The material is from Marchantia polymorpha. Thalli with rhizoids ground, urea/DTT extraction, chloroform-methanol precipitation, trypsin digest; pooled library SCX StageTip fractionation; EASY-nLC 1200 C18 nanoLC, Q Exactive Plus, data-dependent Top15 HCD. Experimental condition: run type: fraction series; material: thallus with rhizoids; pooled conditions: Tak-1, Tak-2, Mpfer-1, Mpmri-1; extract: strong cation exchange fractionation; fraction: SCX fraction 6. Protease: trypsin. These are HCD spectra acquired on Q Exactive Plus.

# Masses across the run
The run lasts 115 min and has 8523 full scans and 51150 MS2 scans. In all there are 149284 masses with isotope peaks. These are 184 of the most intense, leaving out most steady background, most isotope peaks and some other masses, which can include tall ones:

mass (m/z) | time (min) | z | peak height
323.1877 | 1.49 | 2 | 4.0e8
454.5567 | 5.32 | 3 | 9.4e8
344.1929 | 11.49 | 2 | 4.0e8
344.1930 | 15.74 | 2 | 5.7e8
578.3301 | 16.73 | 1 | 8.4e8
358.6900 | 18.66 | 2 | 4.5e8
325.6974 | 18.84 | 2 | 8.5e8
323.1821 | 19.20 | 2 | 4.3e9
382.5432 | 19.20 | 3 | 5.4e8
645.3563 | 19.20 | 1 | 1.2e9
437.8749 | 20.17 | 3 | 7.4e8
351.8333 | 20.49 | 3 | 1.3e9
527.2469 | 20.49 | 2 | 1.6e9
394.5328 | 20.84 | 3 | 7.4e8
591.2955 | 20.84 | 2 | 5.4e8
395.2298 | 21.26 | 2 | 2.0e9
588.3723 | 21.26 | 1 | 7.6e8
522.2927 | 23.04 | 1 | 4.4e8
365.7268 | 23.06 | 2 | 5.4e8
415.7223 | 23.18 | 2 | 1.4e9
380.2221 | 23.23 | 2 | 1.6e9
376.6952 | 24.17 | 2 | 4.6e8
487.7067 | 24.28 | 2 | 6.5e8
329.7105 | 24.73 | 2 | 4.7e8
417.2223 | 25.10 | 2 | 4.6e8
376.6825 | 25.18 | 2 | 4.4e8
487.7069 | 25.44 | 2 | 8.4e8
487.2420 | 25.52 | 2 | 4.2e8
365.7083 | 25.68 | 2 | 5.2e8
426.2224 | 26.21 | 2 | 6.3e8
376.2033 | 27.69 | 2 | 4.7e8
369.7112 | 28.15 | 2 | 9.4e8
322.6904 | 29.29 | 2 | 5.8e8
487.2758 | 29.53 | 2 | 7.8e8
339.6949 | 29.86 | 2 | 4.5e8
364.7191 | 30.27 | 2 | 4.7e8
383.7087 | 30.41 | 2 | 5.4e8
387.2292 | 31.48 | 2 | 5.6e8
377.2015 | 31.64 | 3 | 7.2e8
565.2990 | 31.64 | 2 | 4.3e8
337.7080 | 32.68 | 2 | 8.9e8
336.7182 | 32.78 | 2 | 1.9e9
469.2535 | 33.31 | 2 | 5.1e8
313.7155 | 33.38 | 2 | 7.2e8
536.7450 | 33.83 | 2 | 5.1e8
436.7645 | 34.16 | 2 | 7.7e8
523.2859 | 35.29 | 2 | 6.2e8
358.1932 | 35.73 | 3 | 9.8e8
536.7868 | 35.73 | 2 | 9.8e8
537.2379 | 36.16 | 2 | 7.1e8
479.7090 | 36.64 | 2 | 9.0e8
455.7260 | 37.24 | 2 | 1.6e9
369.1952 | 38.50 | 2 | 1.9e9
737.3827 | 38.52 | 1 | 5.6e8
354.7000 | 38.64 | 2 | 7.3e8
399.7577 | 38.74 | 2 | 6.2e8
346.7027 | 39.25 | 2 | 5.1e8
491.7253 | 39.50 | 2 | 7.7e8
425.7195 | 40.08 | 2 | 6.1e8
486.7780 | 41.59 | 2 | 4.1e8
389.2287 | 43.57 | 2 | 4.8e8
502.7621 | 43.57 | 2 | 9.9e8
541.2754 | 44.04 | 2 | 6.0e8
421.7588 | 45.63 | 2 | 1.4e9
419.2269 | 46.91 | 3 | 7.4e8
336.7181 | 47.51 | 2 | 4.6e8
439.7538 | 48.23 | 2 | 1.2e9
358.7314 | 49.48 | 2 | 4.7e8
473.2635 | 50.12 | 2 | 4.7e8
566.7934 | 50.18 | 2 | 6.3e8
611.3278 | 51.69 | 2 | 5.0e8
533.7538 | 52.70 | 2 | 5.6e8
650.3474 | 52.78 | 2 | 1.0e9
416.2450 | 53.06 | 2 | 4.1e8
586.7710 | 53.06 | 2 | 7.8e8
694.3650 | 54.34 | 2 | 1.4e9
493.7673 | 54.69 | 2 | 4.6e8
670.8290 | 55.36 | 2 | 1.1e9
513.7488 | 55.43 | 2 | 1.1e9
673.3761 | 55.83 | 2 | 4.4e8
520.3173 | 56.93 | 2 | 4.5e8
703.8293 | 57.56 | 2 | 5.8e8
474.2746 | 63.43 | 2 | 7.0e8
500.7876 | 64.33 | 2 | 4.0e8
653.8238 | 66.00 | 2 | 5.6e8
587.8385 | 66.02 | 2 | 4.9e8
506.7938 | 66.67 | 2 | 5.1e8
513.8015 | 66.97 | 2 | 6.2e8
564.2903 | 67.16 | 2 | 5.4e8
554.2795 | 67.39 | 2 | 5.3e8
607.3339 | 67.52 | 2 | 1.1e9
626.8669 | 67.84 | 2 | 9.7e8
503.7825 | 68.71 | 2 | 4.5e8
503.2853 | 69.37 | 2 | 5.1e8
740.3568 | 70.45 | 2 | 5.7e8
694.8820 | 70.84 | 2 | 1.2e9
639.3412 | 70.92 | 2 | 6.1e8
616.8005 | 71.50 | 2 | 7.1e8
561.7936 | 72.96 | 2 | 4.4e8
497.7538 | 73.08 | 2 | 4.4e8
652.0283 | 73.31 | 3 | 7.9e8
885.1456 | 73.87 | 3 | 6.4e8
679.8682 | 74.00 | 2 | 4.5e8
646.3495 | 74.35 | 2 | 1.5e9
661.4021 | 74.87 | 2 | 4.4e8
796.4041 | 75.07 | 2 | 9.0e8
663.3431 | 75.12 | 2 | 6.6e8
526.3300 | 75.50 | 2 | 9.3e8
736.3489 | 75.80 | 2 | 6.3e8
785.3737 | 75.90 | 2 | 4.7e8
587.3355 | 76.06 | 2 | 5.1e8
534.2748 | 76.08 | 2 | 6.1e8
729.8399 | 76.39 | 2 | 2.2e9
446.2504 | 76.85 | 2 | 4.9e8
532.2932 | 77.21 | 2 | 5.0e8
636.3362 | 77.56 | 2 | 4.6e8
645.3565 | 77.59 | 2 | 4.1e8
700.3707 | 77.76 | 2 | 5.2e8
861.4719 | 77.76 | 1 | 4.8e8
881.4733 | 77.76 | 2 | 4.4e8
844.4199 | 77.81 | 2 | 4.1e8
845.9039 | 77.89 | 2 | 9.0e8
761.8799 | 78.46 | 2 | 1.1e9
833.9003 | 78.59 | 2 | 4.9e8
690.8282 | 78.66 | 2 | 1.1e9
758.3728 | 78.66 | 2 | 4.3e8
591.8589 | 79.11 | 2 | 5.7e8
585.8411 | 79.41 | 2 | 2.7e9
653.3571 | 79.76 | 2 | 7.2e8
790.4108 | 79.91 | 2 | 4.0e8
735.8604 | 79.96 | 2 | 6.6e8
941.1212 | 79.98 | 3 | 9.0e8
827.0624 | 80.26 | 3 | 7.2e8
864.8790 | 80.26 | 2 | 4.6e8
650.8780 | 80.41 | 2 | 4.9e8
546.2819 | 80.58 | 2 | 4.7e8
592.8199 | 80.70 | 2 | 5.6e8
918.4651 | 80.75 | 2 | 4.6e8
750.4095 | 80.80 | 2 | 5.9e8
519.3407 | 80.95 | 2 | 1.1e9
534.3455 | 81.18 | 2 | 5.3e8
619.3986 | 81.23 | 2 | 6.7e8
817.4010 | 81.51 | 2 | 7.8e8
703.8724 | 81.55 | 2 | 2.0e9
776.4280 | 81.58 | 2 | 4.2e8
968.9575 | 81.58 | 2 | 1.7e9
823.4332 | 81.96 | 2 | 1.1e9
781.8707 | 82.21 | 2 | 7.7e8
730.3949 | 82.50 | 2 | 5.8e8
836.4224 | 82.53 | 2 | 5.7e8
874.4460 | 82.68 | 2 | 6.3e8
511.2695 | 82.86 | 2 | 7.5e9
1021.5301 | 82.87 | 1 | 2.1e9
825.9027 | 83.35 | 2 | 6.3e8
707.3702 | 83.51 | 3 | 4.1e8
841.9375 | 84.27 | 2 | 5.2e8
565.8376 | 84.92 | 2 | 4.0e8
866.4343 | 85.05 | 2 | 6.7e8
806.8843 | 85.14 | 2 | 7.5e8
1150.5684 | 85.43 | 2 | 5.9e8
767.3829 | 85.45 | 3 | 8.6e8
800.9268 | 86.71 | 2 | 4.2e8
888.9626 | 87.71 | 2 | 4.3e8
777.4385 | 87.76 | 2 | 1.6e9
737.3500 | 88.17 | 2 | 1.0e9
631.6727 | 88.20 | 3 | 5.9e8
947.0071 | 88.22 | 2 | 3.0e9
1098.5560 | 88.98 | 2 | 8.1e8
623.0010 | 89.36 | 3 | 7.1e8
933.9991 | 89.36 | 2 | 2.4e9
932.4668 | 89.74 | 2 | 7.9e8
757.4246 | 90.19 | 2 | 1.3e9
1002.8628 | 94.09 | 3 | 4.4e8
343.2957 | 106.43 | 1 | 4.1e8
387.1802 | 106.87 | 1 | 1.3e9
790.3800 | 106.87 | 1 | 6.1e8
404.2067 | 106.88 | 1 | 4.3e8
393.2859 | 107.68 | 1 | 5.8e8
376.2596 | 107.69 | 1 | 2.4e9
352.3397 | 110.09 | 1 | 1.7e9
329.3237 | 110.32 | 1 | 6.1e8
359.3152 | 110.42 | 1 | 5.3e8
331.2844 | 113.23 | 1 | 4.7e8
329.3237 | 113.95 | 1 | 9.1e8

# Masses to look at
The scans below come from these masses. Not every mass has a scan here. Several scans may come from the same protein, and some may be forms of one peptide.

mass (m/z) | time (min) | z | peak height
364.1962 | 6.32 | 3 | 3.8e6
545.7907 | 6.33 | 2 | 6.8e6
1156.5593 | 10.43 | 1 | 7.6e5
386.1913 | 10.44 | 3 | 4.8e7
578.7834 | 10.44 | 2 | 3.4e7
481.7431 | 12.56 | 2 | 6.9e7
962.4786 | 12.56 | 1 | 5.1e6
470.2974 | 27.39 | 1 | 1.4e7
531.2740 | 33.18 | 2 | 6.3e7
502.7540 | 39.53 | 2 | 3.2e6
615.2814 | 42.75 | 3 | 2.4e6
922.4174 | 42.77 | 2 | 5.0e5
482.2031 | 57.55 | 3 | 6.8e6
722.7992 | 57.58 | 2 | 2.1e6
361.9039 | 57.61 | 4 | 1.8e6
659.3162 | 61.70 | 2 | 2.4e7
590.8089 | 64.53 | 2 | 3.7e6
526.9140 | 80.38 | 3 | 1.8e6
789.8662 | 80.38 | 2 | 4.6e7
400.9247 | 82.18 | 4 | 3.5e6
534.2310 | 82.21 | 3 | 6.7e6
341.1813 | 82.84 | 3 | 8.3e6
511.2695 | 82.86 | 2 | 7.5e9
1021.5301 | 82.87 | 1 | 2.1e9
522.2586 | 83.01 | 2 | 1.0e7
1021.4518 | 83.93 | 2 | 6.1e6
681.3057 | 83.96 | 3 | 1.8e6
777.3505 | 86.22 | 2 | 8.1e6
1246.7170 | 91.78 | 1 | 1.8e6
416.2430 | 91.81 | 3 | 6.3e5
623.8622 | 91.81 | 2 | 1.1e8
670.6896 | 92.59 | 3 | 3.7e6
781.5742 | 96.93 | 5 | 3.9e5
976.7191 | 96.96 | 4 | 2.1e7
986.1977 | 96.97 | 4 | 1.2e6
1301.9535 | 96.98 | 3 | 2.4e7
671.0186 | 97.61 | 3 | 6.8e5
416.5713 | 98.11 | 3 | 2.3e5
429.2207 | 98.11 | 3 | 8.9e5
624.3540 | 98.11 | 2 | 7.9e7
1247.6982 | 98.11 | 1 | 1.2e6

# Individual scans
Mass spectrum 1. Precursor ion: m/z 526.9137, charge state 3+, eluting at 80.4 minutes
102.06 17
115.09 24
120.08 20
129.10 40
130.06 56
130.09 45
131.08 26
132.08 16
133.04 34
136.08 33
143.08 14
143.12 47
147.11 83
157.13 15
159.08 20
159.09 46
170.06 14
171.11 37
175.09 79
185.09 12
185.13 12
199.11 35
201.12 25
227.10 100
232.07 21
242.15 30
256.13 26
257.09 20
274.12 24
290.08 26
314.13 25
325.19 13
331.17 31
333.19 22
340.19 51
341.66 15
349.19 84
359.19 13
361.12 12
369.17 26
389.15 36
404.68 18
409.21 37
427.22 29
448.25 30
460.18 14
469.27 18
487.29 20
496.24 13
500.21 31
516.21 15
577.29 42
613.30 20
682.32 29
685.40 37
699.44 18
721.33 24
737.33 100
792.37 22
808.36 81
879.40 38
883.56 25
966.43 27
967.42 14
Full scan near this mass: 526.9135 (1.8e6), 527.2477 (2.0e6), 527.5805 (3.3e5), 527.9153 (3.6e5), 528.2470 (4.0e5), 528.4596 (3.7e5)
Annotated peaks: [(102.06, "imm(E)"), (129.10, "y1-H2O"), (130.09, "y1-NH3"), (133.04, "imm(C(cam))"), (147.11, "y1"), (159.09, "imm(W)"), (274.12, "b2"), (314.13, "SPE internal"), (331.17, "y2-H2O"), (340.19, "PEL internal"), (349.19, "y2"), (361.12, "AC(+57.02)E internal"), (369.17, "y5++"), (389.15, "C(+57.02)EV internal"), (404.68, "y6++"), (427.22, "SPEL internal"), (448.25, "y3"), (460.18, "AC(+57.02)EV internal"), (500.21, "b4"), (577.29, "y4"), (613.30, "b5"), (682.32, "b6-H2O"), (737.33, "y5"), (808.36, "y6"), (879.40, "y7"), (966.43, "y8")]
Possible peptides:
#1 WSPELSAAC(+57.02)EVW(+15.99)K, probability 75%

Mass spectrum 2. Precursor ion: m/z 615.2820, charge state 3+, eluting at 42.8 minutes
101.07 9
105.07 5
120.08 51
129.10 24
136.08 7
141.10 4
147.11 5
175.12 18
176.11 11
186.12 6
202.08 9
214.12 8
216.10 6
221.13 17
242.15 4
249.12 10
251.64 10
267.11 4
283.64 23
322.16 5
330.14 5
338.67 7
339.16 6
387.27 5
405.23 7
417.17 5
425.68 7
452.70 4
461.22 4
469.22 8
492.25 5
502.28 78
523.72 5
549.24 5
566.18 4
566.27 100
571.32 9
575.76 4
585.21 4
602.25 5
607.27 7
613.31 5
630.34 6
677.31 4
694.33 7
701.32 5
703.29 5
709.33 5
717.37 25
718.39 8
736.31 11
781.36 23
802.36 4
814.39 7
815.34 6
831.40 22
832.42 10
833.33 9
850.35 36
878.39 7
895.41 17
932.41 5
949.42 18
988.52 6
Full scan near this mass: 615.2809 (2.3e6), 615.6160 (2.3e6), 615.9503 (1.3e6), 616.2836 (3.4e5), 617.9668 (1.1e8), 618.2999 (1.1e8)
Annotated peaks: [(101.07, "imm(Q)"), (120.08, "imm(F)"), (175.12, "y1"), (186.12, "NV-CO internal"), (202.08, "NS internal"), (214.12, "NV internal"), (216.10, "SQ internal"), (221.13, "a2"), (249.12, "b2"), (251.64, "y4-CH4SO++"), (283.64, "y4++"), (322.16, "y2"), (330.14, "NSQ internal"), (339.16, "y5-NH3++"), (405.23, "y3-CH4SO"), (417.17, "b7-NH3++"), (425.68, "b7++"), (469.22, "y3"), (492.25, "b4"), (502.28, "y4-CH4SO"), (523.72, "b9-NH3++"), (549.24, "y4-NH3"), (566.27, "y4"), (575.76, "b10++"), (607.27, "b5"), (630.34, "y5-CH4SO"), (677.31, "y5-NH3"), (694.33, "y5"), (717.37, "y6-CH4SO"), (736.31, "b6"), (781.36, "y6"), (831.40, "y7-CH4SO"), (833.33, "b7-NH3"), (850.35, "b7"), (878.39, "y7-NH3"), (895.41, "y7"), (932.41, "b8-NH3"), (949.42, "b8")]
Possible peptides:
#1 FTKDDENVNSQPFM(+15.99)R, probability 99%

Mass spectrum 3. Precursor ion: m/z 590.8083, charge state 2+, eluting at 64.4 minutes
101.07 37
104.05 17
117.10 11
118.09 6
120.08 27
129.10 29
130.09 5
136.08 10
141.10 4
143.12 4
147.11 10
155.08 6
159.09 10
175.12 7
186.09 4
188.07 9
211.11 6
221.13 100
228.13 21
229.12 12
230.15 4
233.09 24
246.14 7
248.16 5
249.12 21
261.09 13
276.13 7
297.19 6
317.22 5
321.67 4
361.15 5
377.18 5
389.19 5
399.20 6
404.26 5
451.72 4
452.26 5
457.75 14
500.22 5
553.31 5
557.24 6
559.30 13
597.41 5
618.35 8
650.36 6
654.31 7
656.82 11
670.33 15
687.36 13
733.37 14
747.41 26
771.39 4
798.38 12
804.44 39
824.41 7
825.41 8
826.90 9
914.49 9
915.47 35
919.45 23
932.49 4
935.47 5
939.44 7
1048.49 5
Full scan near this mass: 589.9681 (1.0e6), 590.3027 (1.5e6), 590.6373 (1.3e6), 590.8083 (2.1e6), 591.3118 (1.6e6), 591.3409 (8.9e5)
Annotated peaks: [(101.07, "imm(Q)"), (118.09, "y1"), (120.08, "imm(F)"), (221.13, "a2"), (228.13, "y2-H2O"), (229.12, "y2-NH3"), (246.14, "y2"), (249.12, "b2"), (377.18, "b3"), (389.19, "GPPH internal"), (553.31, "y5"), (650.36, "y6"), (747.41, "y7"), (804.44, "y8"), (915.47, "y9-NH3"), (932.49, "y9"), (935.47, "b9")]
Possible peptides:
#1 TFQGPPHGIQV, probability 99%

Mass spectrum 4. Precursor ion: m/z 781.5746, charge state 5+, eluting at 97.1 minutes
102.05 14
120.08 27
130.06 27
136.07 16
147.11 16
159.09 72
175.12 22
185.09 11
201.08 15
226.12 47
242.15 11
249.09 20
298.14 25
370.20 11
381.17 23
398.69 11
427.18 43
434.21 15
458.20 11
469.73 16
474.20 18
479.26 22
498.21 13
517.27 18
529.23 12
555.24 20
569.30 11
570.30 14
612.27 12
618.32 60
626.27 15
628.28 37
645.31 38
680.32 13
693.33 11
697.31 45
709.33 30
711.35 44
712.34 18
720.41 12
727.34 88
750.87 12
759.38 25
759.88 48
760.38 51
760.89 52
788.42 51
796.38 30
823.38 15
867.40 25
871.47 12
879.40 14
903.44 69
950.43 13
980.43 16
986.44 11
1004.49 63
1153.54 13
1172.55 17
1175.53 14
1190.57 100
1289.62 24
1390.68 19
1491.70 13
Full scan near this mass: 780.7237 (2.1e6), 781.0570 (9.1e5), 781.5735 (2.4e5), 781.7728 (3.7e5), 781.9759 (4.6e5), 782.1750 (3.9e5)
Annotated peaks: [(102.05, "imm(E)"), (159.09, "imm(W)"), (175.12, "y1"), (185.09, "b2-CH4SO"), (201.08, "AE internal"), (226.12, "PQ internal"), (242.15, "AAV internal"), (249.09, "b2"), (298.14, "PAE internal"), (427.18, "PAEE internal"), (474.20, "b4"), (479.26, "PQPGV internal"), (498.21, "PAEEA internal"), (517.27, "y4"), (555.24, "PAEEAG internal"), (618.32, "y5"), (628.28, "b6"), (709.33, "b7-H2O"), (727.34, "b7"), (788.42, "y7"), (903.44, "y8"), (1004.49, "y9"), (1172.55, "y10-H2O"), (1190.57, "y10"), (1390.68, "y12")]
Possible peptides:
#1 M(+15.99)TPQPGVPAEEAGAAVAAESSTGTWTTVWTDGLTNLDR, probability 90%

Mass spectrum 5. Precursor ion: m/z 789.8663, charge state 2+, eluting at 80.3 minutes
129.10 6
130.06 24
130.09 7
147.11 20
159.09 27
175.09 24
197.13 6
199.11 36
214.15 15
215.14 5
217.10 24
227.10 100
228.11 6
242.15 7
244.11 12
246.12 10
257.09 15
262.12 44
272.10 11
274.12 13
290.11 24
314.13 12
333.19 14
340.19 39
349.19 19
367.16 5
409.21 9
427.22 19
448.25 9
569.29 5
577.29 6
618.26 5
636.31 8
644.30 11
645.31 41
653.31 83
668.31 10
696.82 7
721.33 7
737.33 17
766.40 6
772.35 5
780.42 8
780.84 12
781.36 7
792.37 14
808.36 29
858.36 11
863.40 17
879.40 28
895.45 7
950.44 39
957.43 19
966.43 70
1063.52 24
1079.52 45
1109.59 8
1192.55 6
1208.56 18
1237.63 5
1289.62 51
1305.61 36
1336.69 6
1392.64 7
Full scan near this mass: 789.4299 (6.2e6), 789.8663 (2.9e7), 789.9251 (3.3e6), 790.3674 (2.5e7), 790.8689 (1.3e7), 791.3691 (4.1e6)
Annotated peaks: [(129.10, "y1-H2O"), (130.09, "y1-NH3"), (147.11, "y1"), (159.09, "imm(W)"), (246.12, "a2"), (274.12, "b2"), (314.13, "SPE internal"), (340.19, "PEL internal"), (349.19, "y2"), (427.22, "SPEL internal"), (448.25, "y3"), (569.29, "PELSAA internal"), (577.29, "y4"), (644.30, "y11-H2O++"), (653.31, "y11++"), (696.82, "y12++"), (737.33, "y5"), (808.36, "y6"), (879.40, "y7"), (966.43, "y8"), (1079.52, "y9"), (1208.56, "y10"), (1305.61, "y11"), (1392.64, "y12")]
Possible peptides:
#1 WSPELSAAC(+57.02)EVW(+15.99)K, probability 75%

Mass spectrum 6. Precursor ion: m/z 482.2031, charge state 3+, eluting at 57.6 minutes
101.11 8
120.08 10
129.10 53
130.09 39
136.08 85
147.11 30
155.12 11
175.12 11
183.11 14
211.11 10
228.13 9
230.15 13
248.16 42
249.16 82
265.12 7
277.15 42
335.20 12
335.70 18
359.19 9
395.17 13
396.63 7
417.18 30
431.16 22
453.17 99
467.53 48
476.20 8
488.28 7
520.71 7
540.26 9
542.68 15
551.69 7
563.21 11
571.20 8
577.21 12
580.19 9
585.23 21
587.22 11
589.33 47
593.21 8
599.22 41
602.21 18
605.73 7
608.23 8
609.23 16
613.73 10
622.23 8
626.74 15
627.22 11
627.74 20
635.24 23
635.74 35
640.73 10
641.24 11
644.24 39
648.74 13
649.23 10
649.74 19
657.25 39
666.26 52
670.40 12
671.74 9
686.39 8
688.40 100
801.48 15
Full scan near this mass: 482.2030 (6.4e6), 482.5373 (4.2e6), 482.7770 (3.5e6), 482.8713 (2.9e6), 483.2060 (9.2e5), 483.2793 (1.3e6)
Annotated peaks: [(101.11, "imm(K)"), (129.10, "y1-H2O"), (130.09, "y1-NH3"), (136.08, "imm(Y)"), (147.11, "y1"), (211.11, "b2-NH3"), (228.13, "b2"), (230.15, "y2-H2O"), (248.16, "y2"), (359.19, "y3-H2O"), (476.20, "prec-H2O+++"), (540.26, "y4"), (609.23, "y9++"), (657.25, "y10-H2O++"), (666.26, "y10++")]
Possible peptides:
#1 LNYYTPDYETK and a calcium ion in place of two protons (+37.947 Da), position not fixed by the fragments, probability 90%

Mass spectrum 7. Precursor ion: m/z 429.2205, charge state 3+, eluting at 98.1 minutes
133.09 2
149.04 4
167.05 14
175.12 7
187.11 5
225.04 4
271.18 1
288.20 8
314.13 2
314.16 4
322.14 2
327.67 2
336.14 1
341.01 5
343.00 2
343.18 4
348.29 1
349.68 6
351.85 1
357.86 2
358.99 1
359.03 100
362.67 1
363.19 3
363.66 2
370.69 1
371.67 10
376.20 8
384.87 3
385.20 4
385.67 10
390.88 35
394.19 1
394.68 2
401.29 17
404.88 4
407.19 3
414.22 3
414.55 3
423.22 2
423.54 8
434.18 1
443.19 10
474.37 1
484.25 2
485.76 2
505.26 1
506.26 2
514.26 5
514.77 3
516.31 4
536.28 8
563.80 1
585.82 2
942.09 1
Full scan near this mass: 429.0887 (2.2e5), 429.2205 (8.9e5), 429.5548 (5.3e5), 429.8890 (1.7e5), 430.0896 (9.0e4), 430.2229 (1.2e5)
Annotated peaks: [(175.12, "y1"), (187.11, "a2"), (271.18, "y2-NH3"), (288.20, "y2"), (390.88, "y10+++"), (401.29, "y3"), (423.22, "prec-H2O+++"), (423.54, "prec-NH3+++"), (485.76, "y8++"), (536.28, "y9++"), (585.82, "y10++")]
Possible peptides:
#1 DVTLGFVDLLR with a calcium ion in place of two protons (+37.947 Da) (unlocalised), probability 90%

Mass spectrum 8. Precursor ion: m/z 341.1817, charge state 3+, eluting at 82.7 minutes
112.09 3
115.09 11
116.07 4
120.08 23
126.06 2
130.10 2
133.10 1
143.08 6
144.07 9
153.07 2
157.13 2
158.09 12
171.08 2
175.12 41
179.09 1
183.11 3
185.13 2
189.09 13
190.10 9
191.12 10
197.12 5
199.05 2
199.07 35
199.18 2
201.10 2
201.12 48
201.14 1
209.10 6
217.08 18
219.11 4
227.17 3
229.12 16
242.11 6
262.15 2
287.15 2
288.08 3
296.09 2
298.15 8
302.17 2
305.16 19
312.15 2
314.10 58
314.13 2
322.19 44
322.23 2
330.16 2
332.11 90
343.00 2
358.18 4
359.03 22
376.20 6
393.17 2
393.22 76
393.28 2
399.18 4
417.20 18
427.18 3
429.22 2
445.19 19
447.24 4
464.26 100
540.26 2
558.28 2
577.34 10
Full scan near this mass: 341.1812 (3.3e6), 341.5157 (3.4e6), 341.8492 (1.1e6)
Annotated peaks: [(112.09, "imm(R-NH3)"), (115.09, "AA-CO internal"), (120.08, "imm(F)"), (143.08, "AA internal"), (157.13, "LA-CO internal"), (158.09, "y1-NH3"), (175.12, "y1"), (185.13, "LA internal"), (189.09, "a2"), (191.12, "AF-CO internal"), (197.12, "y3++"), (199.07, "b2-H2O"), (199.18, "IL-CO internal"), (201.12, "DI-CO internal"), (217.08, "b2"), (219.11, "AF internal"), (227.17, "IL internal"), (229.12, "DI internal"), (305.16, "y2-NH3"), (312.15, "TDI-H2O internal"), (314.10, "b3-H2O"), (322.19, "y2"), (330.16, "TDI internal"), (332.11, "b3"), (376.20, "y3-NH3"), (393.22, "y3"), (417.20, "a4"), (427.18, "b4-H2O"), (445.19, "b4"), (447.24, "y4-NH3"), (464.26, "y4"), (540.26, "b5-H2O"), (558.28, "b5"), (577.34, "y5")]
Possible peptides:
#1 DTDILAAFR, probability 99%

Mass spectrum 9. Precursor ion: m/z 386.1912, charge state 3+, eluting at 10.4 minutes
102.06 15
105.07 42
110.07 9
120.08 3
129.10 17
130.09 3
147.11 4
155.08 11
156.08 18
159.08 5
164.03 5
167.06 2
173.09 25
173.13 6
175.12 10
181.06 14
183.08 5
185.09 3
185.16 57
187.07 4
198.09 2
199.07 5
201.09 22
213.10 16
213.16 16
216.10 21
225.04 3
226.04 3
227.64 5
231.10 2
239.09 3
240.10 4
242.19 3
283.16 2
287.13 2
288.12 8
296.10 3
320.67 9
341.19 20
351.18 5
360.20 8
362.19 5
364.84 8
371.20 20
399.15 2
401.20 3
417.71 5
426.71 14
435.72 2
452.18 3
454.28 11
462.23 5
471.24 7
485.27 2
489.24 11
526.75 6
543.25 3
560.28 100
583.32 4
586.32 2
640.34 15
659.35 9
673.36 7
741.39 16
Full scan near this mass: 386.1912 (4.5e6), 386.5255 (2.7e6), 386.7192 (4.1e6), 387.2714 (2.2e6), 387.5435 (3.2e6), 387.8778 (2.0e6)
Annotated peaks: [(102.06, "imm(E)"), (110.07, "imm(H)"), (156.08, "y1"), (198.09, "b2-H2O"), (199.07, "b2-NH3"), (213.10, "y2"), (216.10, "b2"), (227.64, "y4++"), (283.16, "y5-H2O++"), (287.13, "b3"), (288.12, "ETG internal"), (320.67, "y6++"), (341.19, "y3"), (362.19, "y7-H2O++"), (371.20, "y7++"), (399.15, "b4-NH3"), (401.20, "TGEI internal"), (426.71, "y8-H2O++"), (435.72, "y8++"), (454.28, "y4"), (462.23, "y9-H2O++"), (471.24, "y9++"), (526.75, "y10-NH3++"), (583.32, "y5"), (640.34, "y6"), (741.39, "y7")]
Possible peptides:
#1 SQAETGEIKGH, probability 99%

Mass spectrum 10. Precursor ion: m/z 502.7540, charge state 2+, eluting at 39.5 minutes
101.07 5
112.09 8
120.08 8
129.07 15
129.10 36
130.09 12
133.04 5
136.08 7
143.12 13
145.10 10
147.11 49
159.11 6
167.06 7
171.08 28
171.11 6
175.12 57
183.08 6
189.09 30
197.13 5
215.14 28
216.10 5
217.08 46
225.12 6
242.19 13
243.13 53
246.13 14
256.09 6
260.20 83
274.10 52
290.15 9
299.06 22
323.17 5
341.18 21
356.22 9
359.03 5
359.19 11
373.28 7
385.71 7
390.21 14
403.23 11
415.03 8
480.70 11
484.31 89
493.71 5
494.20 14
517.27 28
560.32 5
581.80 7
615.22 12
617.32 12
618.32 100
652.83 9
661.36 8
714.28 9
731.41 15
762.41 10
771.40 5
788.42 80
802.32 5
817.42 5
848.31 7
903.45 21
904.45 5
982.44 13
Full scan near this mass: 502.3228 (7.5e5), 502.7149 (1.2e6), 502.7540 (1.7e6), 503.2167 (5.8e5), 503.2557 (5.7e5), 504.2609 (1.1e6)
Compared with scan 4, the neutral mass is about 2899.34 Da lighter. The peaks in common include that scan's y1, y4, y5, y7 and y8.
Annotated peaks: [(112.09, "imm(R-NH3)"), (175.12, "y1"), (189.09, "a2"), (217.08, "b2"), (256.09, "b3-H2O"), (274.10, "b3"), (290.15, "y2"), (385.71, "y7-H2O++"), (403.23, "y3"), (517.27, "y4"), (618.32, "y5"), (731.41, "y6"), (771.40, "y7-NH3"), (788.42, "y7"), (903.45, "y8")]
Possible peptides:
#1 TDGLTNLDR, probability 99%

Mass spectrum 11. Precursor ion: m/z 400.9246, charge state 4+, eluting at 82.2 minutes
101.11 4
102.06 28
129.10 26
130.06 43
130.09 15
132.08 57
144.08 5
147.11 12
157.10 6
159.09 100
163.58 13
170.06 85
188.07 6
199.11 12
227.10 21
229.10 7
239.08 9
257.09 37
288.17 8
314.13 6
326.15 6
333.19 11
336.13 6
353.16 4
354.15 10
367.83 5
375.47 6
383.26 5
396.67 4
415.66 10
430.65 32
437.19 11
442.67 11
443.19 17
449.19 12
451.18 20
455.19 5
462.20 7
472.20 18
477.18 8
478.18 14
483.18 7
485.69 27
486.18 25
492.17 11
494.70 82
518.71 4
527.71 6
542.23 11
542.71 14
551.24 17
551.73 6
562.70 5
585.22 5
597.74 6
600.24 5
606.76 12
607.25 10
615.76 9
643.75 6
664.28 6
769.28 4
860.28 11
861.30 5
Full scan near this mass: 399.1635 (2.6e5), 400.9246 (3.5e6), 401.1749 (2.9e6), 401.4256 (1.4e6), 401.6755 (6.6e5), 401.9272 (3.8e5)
Annotated peaks: [(101.11, "imm(K)"), (102.06, "imm(E)"), (129.10, "y1-H2O"), (130.09, "y1-NH3"), (147.11, "y1"), (159.09, "imm(W)"), (314.13, "SPE internal"), (333.19, "y2"), (353.16, "b3-H2O"), (396.67, "prec-NH3++++"), (415.66, "y6++"), (442.67, "y7-NH3++"), (451.18, "y7++"), (485.69, "y8-H2O++"), (486.18, "y8-NH3++"), (494.70, "y8++"), (542.23, "y9-H2O++"), (551.24, "y9++"), (606.76, "y10-H2O++"), (607.25, "y10-NH3++"), (615.76, "y10++"), (664.28, "y11++")]
Possible peptides:
#1 WSPELSAAC(+57.02)EVWK, carrying a calcium ion in place of two protons (+37.947 Da) at an undetermined site, probability 90%

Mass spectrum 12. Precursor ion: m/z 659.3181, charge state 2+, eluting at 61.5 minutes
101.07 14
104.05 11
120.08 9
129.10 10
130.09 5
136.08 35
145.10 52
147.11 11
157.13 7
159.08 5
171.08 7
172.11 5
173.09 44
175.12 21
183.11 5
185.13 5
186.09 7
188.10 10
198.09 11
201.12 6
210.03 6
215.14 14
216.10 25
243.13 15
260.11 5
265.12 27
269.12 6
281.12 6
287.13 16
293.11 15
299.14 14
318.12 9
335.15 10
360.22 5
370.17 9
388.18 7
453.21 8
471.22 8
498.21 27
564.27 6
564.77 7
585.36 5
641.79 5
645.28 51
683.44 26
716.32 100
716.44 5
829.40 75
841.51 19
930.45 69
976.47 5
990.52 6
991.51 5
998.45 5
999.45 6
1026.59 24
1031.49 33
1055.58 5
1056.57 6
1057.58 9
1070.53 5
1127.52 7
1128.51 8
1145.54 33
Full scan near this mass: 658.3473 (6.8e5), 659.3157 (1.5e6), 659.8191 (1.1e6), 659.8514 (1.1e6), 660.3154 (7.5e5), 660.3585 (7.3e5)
Annotated peaks: [(120.08, "imm(F)"), (136.08, "imm(Y)"), (145.10, "a2"), (157.13, "LA-CO internal"), (173.09, "b2"), (175.12, "y1"), (185.13, "LA internal"), (186.09, "AN internal"), (188.10, "NT-CO internal"), (198.09, "NT-H2O internal"), (215.14, "TL internal"), (216.10, "NT internal"), (269.12, "b3-H2O"), (287.13, "b3"), (318.12, "y2-NH3"), (335.15, "y2"), (370.17, "b4-H2O"), (388.18, "b4"), (471.22, "b5-H2O"), (498.21, "y3"), (564.27, "y9-H2O++"), (564.77, "y9-H2O++ M+1"), (645.28, "y4"), (716.32, "y5"), (829.40, "y6"), (930.45, "y7"), (1031.49, "y8"), (1127.52, "y9-H2O"), (1128.51, "y9-NH3"), (1145.54, "y9")]
Possible peptides:
#1 TANTTLAFYC(+57.02)R, probability 99%

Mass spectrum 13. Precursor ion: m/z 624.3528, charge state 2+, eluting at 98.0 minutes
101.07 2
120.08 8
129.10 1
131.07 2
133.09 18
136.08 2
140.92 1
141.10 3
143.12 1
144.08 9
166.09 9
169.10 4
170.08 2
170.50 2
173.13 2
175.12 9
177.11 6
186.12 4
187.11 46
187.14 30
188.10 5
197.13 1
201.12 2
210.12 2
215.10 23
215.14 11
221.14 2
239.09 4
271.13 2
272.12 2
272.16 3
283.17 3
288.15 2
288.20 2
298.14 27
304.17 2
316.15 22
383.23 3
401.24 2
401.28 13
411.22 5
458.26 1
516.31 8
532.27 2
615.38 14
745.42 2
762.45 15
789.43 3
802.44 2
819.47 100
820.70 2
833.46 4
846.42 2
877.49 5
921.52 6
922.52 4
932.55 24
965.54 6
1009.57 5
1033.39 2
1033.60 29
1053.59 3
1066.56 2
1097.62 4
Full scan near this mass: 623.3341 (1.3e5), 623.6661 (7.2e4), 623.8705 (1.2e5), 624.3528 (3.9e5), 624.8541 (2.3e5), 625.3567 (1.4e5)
Compared with scan 7, this peptide measures about 37.95 Da lighter. Recurring here: scan 7's y1, y2 and y3.
Annotated peaks: [(120.08, "imm(F)"), (173.13, "VT-CO internal"), (175.12, "y1"), (187.11, "a2"), (187.14, "TL-CO internal"), (197.13, "TL-H2O internal"), (201.12, "VT internal"), (215.10, "b2"), (215.14, "TL internal"), (272.16, "TLG internal"), (288.15, "a3"), (288.20, "y2"), (298.14, "b3-H2O"), (304.17, "GFV internal"), (316.15, "b3"), (401.24, "y7-H2O++"), (401.28, "y3"), (411.22, "b4-H2O"), (516.31, "y4"), (615.38, "y5"), (745.42, "y6-NH3"), (762.45, "y6"), (802.44, "y7-NH3"), (819.47, "y7"), (932.55, "y8"), (1033.60, "y9")]
Possible peptides:
#1 DVTLGFVDLLR, probability 99%

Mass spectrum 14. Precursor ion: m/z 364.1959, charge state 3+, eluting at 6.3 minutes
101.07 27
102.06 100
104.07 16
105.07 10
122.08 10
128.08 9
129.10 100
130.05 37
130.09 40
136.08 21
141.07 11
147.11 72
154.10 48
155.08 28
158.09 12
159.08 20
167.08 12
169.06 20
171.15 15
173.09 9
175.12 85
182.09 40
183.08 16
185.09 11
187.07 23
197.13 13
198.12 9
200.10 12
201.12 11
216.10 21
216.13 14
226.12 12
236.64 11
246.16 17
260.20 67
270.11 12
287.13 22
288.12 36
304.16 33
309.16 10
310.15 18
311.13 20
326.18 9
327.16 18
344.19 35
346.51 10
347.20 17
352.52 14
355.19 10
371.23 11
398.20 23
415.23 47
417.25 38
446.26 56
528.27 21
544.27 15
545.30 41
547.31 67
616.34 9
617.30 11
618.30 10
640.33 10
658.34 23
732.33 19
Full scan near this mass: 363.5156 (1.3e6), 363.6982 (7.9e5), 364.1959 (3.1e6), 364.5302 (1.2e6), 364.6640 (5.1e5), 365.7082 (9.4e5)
Annotated peaks: [(101.07, "imm(Q)"), (102.06, "imm(E)"), (129.10, "y1-H2O"), (130.09, "y1-NH3"), (147.11, "y1"), (198.12, "b2-H2O"), (216.13, "b2"), (260.20, "y2"), (270.11, "ETG-H2O internal"), (287.13, "SQA internal"), (288.12, "ETG internal"), (326.18, "b3-H2O"), (327.16, "b3-NH3"), (344.19, "b3"), (371.23, "y3-H2O"), (398.20, "b4-NH3"), (415.23, "b4"), (446.26, "y4"), (544.27, "b5"), (547.31, "y5"), (658.34, "y6-H2O")]
Possible peptides:
#1 KSQAETGEIK, probability 99%

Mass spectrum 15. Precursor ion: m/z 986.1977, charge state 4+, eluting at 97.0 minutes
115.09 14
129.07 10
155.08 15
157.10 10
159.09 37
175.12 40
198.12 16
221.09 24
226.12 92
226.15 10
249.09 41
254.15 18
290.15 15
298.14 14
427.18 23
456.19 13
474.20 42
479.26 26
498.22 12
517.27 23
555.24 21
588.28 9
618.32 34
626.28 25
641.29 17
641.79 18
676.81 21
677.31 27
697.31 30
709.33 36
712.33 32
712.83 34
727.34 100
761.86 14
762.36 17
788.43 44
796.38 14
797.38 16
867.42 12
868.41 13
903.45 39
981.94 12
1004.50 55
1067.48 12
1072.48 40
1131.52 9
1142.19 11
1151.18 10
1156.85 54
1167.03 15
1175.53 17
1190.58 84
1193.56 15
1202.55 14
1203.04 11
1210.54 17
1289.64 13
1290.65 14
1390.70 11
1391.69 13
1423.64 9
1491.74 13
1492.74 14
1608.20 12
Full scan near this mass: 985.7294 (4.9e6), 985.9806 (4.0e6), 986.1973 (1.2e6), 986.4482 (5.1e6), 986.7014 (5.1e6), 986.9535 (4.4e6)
Annotated peaks: [(129.07, "AG internal"), (155.08, "PG internal"), (157.10, "GV internal"), (159.09, "imm(W)"), (175.12, "y1"), (198.12, "PQ-CO internal"), (221.09, "a2"), (226.12, "PQ internal"), (249.09, "b2"), (254.15, "PGV internal"), (290.15, "y2"), (298.14, "PAE internal"), (427.18, "PAEE internal"), (456.19, "b4-H2O"), (474.20, "b4"), (479.26, "PQPGV internal"), (498.22, "PAEEA internal"), (517.27, "y4"), (555.24, "PAEEAG internal"), (618.32, "y5"), (709.33, "b7-H2O"), (727.34, "b7"), (788.43, "y7"), (903.45, "y8"), (981.94, "prec-NH3++++"), (1004.50, "y9"), (1190.58, "y10"), (1210.54, "y22++"), (1289.64, "y11"), (1290.65, "y11 M+1"), (1390.70, "y12"), (1391.69, "y12 M+1"), (1423.64, "b15"), (1491.74, "y13"), (1492.74, "y13 M+1")]
Possible peptides:
#1 M(+15.99)TPQPGVPAEEAGAAVAAESSTGTWTTVWTDGLTNLDR, carrying a calcium ion in place of two protons (+37.947 Da) at an undetermined site, probability 40%

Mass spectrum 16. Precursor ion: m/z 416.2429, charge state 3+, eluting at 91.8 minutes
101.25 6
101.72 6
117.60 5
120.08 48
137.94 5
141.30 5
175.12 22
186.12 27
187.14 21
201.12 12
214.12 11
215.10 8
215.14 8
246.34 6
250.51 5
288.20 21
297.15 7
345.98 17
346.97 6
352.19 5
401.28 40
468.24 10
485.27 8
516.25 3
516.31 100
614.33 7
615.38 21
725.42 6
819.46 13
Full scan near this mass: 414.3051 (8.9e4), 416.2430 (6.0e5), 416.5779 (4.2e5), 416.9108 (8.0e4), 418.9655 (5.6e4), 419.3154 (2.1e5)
Annotated peaks: [(120.08, "imm(F)"), (175.12, "y1"), (186.12, "a2"), (187.14, "TL-CO internal"), (201.12, "VT internal"), (214.12, "b2"), (215.10, "VD internal"), (215.14, "TL internal"), (288.20, "y2"), (297.15, "b3-H2O"), (401.28, "y3"), (468.24, "b5-NH3"), (485.27, "b5"), (516.31, "y4"), (614.33, "b6-H2O"), (615.38, "y5"), (819.46, "y7")]
Possible peptides:
#1 NVTLGFVDLLR, probability 99%

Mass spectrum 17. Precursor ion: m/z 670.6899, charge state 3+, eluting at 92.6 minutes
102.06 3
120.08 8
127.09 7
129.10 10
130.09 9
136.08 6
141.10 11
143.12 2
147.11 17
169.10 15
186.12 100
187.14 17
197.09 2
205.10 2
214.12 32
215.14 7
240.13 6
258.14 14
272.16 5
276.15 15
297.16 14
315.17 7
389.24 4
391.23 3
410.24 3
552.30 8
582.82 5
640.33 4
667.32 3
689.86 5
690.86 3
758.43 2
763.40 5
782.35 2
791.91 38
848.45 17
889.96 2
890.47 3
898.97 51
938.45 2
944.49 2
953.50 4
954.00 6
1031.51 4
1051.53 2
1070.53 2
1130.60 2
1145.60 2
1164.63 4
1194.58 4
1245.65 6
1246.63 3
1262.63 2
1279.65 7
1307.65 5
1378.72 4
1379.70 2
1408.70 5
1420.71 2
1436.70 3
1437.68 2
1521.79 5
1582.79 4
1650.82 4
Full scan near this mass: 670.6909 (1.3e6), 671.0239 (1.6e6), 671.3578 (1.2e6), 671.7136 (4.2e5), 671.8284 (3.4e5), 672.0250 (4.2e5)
Relative to scan 16, the neutral mass is about 763.34 Da heavier. Shared peaks include scan 16's b2. Shifted by that mass: that scan's y1 to 938.45 (y7 here), y3 to 1164.63 (y9 here), y4 to 1279.65 (y10 here), y5 to 1378.72 (y11 here).
Annotated peaks: [(102.06, "imm(E)"), (120.08, "imm(F)"), (129.10, "y1-H2O"), (130.09, "y1-NH3"), (136.08, "imm(Y)"), (147.11, "y1"), (186.12, "a2"), (187.14, "TL-CO internal"), (197.09, "b2-NH3"), (205.10, "GF internal"), (214.12, "b2"), (215.14, "TL internal"), (258.14, "y2-H2O"), (272.16, "TLG internal"), (276.15, "y2"), (297.16, "b3-H2O"), (315.17, "b3"), (389.24, "y3"), (410.24, "b4-H2O"), (552.30, "y4"), (582.82, "y9++"), (640.33, "y10++"), (667.32, "y5"), (689.86, "y11++"), (763.40, "y12++"), (782.35, "y6"), (791.91, "y13++"), (848.45, "y14++"), (889.96, "y15-H2O++"), (890.47, "y15-NH3++"), (898.97, "y15++"), (938.45, "y7"), (1164.63, "y9"), (1262.63, "y10-NH3"), (1279.65, "y10"), (1378.72, "y11")]
Possible peptides:
#1 NVTLGFVDLLRDDYIEK, probability 99%

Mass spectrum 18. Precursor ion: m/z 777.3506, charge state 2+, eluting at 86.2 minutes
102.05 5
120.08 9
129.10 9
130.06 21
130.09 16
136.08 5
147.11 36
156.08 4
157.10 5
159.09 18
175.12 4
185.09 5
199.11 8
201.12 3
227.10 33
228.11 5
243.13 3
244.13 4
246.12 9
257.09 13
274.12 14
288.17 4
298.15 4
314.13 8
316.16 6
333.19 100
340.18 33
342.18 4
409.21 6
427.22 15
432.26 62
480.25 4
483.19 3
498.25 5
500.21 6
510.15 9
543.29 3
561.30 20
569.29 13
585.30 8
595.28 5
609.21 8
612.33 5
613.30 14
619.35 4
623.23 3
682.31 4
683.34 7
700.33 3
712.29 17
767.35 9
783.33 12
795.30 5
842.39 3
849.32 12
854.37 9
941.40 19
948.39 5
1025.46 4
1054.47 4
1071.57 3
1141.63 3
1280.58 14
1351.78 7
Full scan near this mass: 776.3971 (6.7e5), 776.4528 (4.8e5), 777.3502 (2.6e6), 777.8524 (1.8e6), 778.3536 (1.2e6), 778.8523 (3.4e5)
Annotated peaks: [(102.05, "imm(E)"), (129.10, "y1-H2O"), (130.09, "y1-NH3"), (147.11, "y1"), (157.10, "SP-CO internal"), (159.09, "imm(W)"), (185.09, "SP internal"), (199.11, "PE-CO internal"), (201.12, "LS internal"), (227.10, "PE internal"), (243.13, "EL internal"), (246.12, "a2"), (274.12, "b2"), (314.13, "SPE internal"), (316.16, "y2-NH3"), (333.19, "y2"), (340.18, "PEL internal"), (427.22, "SPEL internal"), (432.26, "y3"), (498.25, "PELSA internal"), (500.21, "b4"), (543.29, "y4-H2O"), (561.30, "y4"), (569.29, "PELSAA internal"), (585.30, "a5"), (595.28, "b5-H2O"), (613.30, "b5"), (682.31, "b6-H2O"), (700.33, "b6"), (712.29, "y5"), (783.33, "y6"), (842.39, "b8"), (854.37, "y7"), (941.40, "y8"), (1054.47, "y9"), (1280.58, "y11")]
Possible peptides:
#1 WSPELSAAC(+47.98)EVWK, probability 90%

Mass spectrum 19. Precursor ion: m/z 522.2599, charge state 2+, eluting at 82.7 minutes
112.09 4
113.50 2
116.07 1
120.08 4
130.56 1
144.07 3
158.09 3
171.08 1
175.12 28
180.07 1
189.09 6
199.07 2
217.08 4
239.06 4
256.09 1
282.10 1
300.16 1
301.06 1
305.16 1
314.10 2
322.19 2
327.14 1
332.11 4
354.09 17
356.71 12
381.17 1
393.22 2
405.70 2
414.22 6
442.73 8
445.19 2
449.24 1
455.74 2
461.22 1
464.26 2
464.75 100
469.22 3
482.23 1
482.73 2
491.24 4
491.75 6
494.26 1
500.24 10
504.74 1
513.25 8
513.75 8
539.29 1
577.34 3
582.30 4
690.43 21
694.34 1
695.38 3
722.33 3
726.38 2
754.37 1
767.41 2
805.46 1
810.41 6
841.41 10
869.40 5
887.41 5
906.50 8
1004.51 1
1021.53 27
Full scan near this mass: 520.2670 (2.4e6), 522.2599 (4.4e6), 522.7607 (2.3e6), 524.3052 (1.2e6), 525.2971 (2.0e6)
Relative to scan 8, this peptide measures about 21.98 Da heavier. Recurring here: that scan's y1, y2, y3, y4 and y5. Moved by the same mass: scan 8's b2 to 239.06, b3 to 354.09.
Annotated peaks: [(112.09, "imm(R-NH3)"), (120.08, "imm(F)"), (158.09, "y1-NH3"), (175.12, "y1"), (239.06, "b2"), (305.16, "y2-NH3"), (322.19, "y2"), (354.09, "b3"), (393.22, "y3"), (464.26, "y4"), (513.25, "prec-H2O++"), (513.75, "prec-NH3++"), (577.34, "y5"), (690.43, "y6"), (694.34, "a7"), (722.33, "b7"), (805.46, "y7"), (841.41, "a8"), (869.40, "b8"), (906.50, "y8")]
Possible peptides:
#1 DTDILAAFR + a sodium ion in place of a proton (+21.982 Da) (site open), probability 90%

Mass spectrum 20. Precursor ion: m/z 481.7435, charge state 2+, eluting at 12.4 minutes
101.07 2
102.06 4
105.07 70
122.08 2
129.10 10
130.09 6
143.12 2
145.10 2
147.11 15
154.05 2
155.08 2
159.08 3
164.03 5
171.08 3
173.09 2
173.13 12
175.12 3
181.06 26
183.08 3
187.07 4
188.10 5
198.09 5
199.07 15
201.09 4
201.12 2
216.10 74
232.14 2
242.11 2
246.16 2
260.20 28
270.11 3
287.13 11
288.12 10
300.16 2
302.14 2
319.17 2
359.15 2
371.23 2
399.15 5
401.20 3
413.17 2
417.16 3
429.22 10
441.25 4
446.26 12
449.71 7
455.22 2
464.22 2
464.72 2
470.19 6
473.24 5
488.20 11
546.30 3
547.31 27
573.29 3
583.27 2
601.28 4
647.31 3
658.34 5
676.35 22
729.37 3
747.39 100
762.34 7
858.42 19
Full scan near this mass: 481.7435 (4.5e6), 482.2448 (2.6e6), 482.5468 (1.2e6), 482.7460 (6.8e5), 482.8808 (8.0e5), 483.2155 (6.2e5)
Against scan 14, this peptide measures about 128.09 Da lighter. Shared peaks include that scan's y1, y2, y4 and y5. Shifted by that mass: that scan's b3 to 216.10 (b2 here), b4 to 287.13 (b3 here).
Annotated peaks: [(101.07, "imm(Q)"), (102.06, "imm(E)"), (129.10, "y1-H2O"), (130.09, "y1-NH3"), (147.11, "y1"), (159.08, "TG internal"), (173.09, "AE-CO internal"), (183.08, "AE-H2O internal"), (187.07, "GE internal"), (188.10, "a2"), (198.09, "b2-H2O"), (199.07, "b2-NH3"), (201.09, "AE internal"), (216.10, "b2"), (260.20, "y2"), (270.11, "b3-NH3"), (287.13, "b3"), (288.12, "ETG internal"), (300.16, "GEI internal"), (302.14, "AET internal"), (359.15, "AETG internal"), (371.23, "y3-H2O"), (399.15, "b4-NH3"), (401.20, "TGEI internal"), (417.16, "ETGE internal"), (429.22, "y8-H2O++"), (446.26, "y4"), (547.31, "y5"), (658.34, "y6-H2O"), (676.35, "y6"), (729.37, "y7-H2O"), (747.39, "y7"), (858.42, "y8-NH3")]
Possible peptides:
#1 SQAETGEIK, probability 99%

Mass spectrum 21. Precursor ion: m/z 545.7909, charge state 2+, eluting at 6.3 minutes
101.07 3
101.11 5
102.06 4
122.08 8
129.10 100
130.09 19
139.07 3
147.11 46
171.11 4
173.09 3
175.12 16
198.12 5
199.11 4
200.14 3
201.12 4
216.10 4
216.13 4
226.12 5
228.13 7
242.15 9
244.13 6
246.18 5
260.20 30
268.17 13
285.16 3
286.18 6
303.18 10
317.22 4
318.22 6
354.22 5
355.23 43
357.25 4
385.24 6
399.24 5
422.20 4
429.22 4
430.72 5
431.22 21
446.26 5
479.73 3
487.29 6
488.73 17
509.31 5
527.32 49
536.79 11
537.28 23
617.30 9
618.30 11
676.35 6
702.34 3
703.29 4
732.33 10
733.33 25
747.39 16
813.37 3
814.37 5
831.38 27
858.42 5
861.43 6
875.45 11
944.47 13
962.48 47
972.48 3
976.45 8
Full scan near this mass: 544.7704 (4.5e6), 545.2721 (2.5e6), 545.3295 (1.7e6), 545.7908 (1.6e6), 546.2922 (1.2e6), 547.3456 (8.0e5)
Same neutral mass as scan 14, in a different charge state and at about the same time. Recurring here: scan 14's b2, y1, y2 and y4.
Annotated peaks: [(101.07, "imm(Q)"), (101.11, "a1"), (102.06, "imm(E)"), (129.10, "y1-H2O"), (130.09, "y1-NH3"), (147.11, "y1"), (198.12, "b2-H2O"), (199.11, "b2-NH3"), (216.13, "b2"), (260.20, "y2"), (429.22, "y8-H2O++"), (446.26, "y4"), (536.79, "prec-H2O++"), (537.28, "prec-NH3++"), (676.35, "y6"), (702.34, "b7"), (747.39, "y7"), (813.37, "b8-H2O"), (831.38, "b8"), (858.42, "y8-NH3"), (875.45, "y8"), (944.47, "b9"), (962.48, "y9")]
Possible peptides:
#1 KSQAETGEIK, probability 99%

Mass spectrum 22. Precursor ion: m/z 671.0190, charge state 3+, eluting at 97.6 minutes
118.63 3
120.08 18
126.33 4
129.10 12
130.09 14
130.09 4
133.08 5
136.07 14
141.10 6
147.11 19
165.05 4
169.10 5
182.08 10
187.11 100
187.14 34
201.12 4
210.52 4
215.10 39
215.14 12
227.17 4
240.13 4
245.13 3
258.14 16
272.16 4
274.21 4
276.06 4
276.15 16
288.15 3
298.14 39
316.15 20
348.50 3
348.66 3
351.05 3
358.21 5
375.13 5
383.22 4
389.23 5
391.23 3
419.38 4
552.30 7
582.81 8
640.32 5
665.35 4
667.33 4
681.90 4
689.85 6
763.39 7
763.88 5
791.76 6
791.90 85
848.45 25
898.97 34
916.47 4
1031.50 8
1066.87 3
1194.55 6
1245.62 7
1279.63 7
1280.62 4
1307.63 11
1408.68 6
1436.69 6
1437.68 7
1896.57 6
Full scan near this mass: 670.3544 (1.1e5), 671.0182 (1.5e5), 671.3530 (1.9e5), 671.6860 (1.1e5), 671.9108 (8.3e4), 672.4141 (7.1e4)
Against scan 13, the neutral mass is about 763.34 Da heavier. Shared peaks include scan 13's b2 and b3. Moved by the same mass: that scan's y4 to 1279.63 (y10 here).
Annotated peaks: [(120.08, "imm(F)"), (129.10, "y1-H2O"), (130.09, "y1-NH3"), (136.07, "imm(Y)"), (147.11, "y1"), (187.11, "a2"), (187.14, "TL-CO internal"), (201.12, "VT internal"), (215.10, "b2"), (215.14, "TL internal"), (227.17, "LL internal"), (258.14, "y2-H2O"), (272.16, "TLG internal"), (276.15, "y2"), (288.15, "a3"), (298.14, "b3-H2O"), (316.15, "b3"), (389.23, "y3"), (552.30, "y4"), (582.81, "y9++"), (640.32, "y10++"), (667.33, "y5"), (689.85, "y11++"), (763.39, "y12++"), (791.90, "y13++"), (848.45, "y14++"), (898.97, "y15++"), (1279.63, "y10")]
Possible peptides:
#1 DVTLGFVDLLRDDYIEK, probability 99%

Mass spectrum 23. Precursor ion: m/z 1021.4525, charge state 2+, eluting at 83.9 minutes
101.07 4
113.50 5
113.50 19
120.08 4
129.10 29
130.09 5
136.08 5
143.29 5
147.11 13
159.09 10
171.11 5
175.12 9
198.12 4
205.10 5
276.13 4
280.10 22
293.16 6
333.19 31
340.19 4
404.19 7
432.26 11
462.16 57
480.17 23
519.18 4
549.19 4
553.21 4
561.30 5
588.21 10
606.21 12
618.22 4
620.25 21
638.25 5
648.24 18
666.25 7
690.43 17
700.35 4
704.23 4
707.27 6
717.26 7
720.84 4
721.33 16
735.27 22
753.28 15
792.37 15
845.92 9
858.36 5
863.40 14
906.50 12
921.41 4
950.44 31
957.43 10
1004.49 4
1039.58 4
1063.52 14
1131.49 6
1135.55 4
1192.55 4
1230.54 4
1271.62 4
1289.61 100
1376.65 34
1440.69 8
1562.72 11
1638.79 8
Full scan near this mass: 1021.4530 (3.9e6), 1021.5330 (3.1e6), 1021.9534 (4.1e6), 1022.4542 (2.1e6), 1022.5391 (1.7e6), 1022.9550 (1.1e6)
Against scan 18, the neutral mass is about 488.20 Da heavier. Recurring here: that scan's y1, y2, y3 and y4.
Annotated peaks: [(129.10, "y1-H2O"), (130.09, "y1-NH3"), (147.11, "y1"), (159.09, "imm(W)"), (280.10, "C(+47.98)K internal"), (333.19, "y2"), (340.19, "PEL internal"), (432.26, "y3"), (462.16, "b4-H2O"), (480.17, "b4"), (553.21, "C(+47.98)KWS internal"), (561.30, "y4"), (638.25, "a5"), (648.24, "b5-H2O"), (666.25, "b5"), (721.33, "y5"), (735.27, "b6-H2O"), (753.28, "b6"), (792.37, "y6"), (845.92, "y14++"), (863.40, "y7"), (921.41, "y15++"), (950.44, "y8"), (1063.52, "y9"), (1192.55, "y10"), (1289.61, "y11"), (1376.65, "y12"), (1562.72, "y13")]
Possible peptides:
#1 EAC(+47.98)KWSPELSAAC(+57.02)EVWK, probability 90%

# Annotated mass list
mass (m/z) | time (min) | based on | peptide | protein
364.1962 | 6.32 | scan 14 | KSQAETGEIK | rbcL
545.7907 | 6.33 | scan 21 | KSQAETGEIK | rbcL
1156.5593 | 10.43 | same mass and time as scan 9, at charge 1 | SQAETGEIKGH | rbcL
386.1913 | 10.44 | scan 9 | SQAETGEIKGH | rbcL
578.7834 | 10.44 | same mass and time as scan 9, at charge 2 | SQAETGEIKGH | rbcL
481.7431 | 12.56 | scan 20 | SQAETGEIK | rbcL
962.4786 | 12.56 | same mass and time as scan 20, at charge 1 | SQAETGEIK | rbcL
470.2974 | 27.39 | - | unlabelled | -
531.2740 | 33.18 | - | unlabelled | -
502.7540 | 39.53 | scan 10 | TDGLTNLDR | rbcL
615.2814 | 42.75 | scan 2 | FTKDDENVNSQPFM(+15.99)R | rbcL
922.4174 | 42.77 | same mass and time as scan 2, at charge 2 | FTKDDENVNSQPFM(+15.99)R | rbcL
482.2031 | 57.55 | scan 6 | LNYYTPDYETK with a calcium ion in place of two protons (+37.947 Da) (unlocalised) | a variant or close relative of rbcL
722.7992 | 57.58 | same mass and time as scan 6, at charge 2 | LNYYTPDYETK plus a calcium ion in place of two protons (+37.947 Da), site not determined | a variant or close relative of rbcL
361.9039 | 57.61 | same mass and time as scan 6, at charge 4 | LNYYTPDYETK + a calcium ion in place of two protons (+37.947 Da) (site open) | a variant or close relative of rbcL
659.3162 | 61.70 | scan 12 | TANTTLAFYC(+57.02)R | a variant or close relative of rbcL
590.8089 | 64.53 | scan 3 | TFQGPPHGIQV | rbcL
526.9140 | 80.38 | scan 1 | WSPELSAAC(+57.02)EVW(+15.99)K (uncertain) | a variant or close relative of rbcL, if the peptide is right
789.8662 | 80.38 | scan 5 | WSPELSAAC(+57.02)EVW(+15.99)K (uncertain) | a variant or close relative of rbcL, if the peptide is right
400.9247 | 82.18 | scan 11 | WSPELSAAC(+57.02)EVWK plus a calcium ion in place of two protons (+37.947 Da), site not determined | a variant or close relative of rbcL
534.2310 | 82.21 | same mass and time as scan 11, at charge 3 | WSPELSAAC(+57.02)EVWK and a calcium ion in place of two protons (+37.947 Da), position not fixed by the fragments | a variant or close relative of rbcL
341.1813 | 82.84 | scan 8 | DTDILAAFR | rbcL
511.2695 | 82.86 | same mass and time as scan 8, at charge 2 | DTDILAAFR | rbcL
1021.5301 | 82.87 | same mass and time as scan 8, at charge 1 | DTDILAAFR | rbcL
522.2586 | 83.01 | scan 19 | DTDILAAFR, carrying a sodium ion in place of a proton (+21.982 Da) at an undetermined site | rbcL
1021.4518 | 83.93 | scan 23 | EAC(+47.98)KWSPELSAAC(+57.02)EVWK | a variant or close relative of rbcL
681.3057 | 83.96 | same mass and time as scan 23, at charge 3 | EAC(+47.98)KWSPELSAAC(+57.02)EVWK | a variant or close relative of rbcL
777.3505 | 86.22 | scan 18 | WSPELSAAC(+47.98)EVWK | a variant or close relative of rbcL
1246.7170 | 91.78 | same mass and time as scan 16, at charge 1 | NVTLGFVDLLR | a variant or close relative of rbcL
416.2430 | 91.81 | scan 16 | NVTLGFVDLLR | a variant or close relative of rbcL
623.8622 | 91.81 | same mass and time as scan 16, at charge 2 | NVTLGFVDLLR | a variant or close relative of rbcL
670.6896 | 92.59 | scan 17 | NVTLGFVDLLRDDYIEK | a variant or close relative of rbcL
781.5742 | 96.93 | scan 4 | M(+15.99)TPQPGVPAEEAGAAVAAESSTGTWTTVWTDGLTNLDR | a variant or close relative of rbcL
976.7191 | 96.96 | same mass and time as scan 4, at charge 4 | M(+15.99)TPQPGVPAEEAGAAVAAESSTGTWTTVWTDGLTNLDR | a variant or close relative of rbcL
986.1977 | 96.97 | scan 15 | M(+15.99)TPQPGVPAEEAGAAVAAESSTGTWTTVWTDGLTNLDR with a calcium ion in place of two protons (+37.947 Da); the site is not settled (only a guess) | a variant or close relative of rbcL, if the peptide is right
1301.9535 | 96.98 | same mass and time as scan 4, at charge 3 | M(+15.99)TPQPGVPAEEAGAAVAAESSTGTWTTVWTDGLTNLDR | a variant or close relative of rbcL
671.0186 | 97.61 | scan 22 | DVTLGFVDLLRDDYIEK | a variant or close relative of rbcL
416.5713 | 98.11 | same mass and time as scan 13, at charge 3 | DVTLGFVDLLR | a variant or close relative of rbcL
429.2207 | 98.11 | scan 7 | DVTLGFVDLLR plus a calcium ion in place of two protons (+37.947 Da), site not determined | a variant or close relative of rbcL
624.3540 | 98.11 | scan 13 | DVTLGFVDLLR | a variant or close relative of rbcL
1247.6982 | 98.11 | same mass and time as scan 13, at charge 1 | DVTLGFVDLLR | a variant or close relative of rbcL

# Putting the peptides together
- Scans 2, 3, 4, 6, 7, 8, 9, 10, 11, 12, 13, 14, 16, 17, 18, 19, 20, 21, 22 and 23: 16 peptides of Ribulose bisphosphate carboxylase large chain (rbcL, P06292) or of its close relatives. Scans 1, 5 and 15 may belong here too.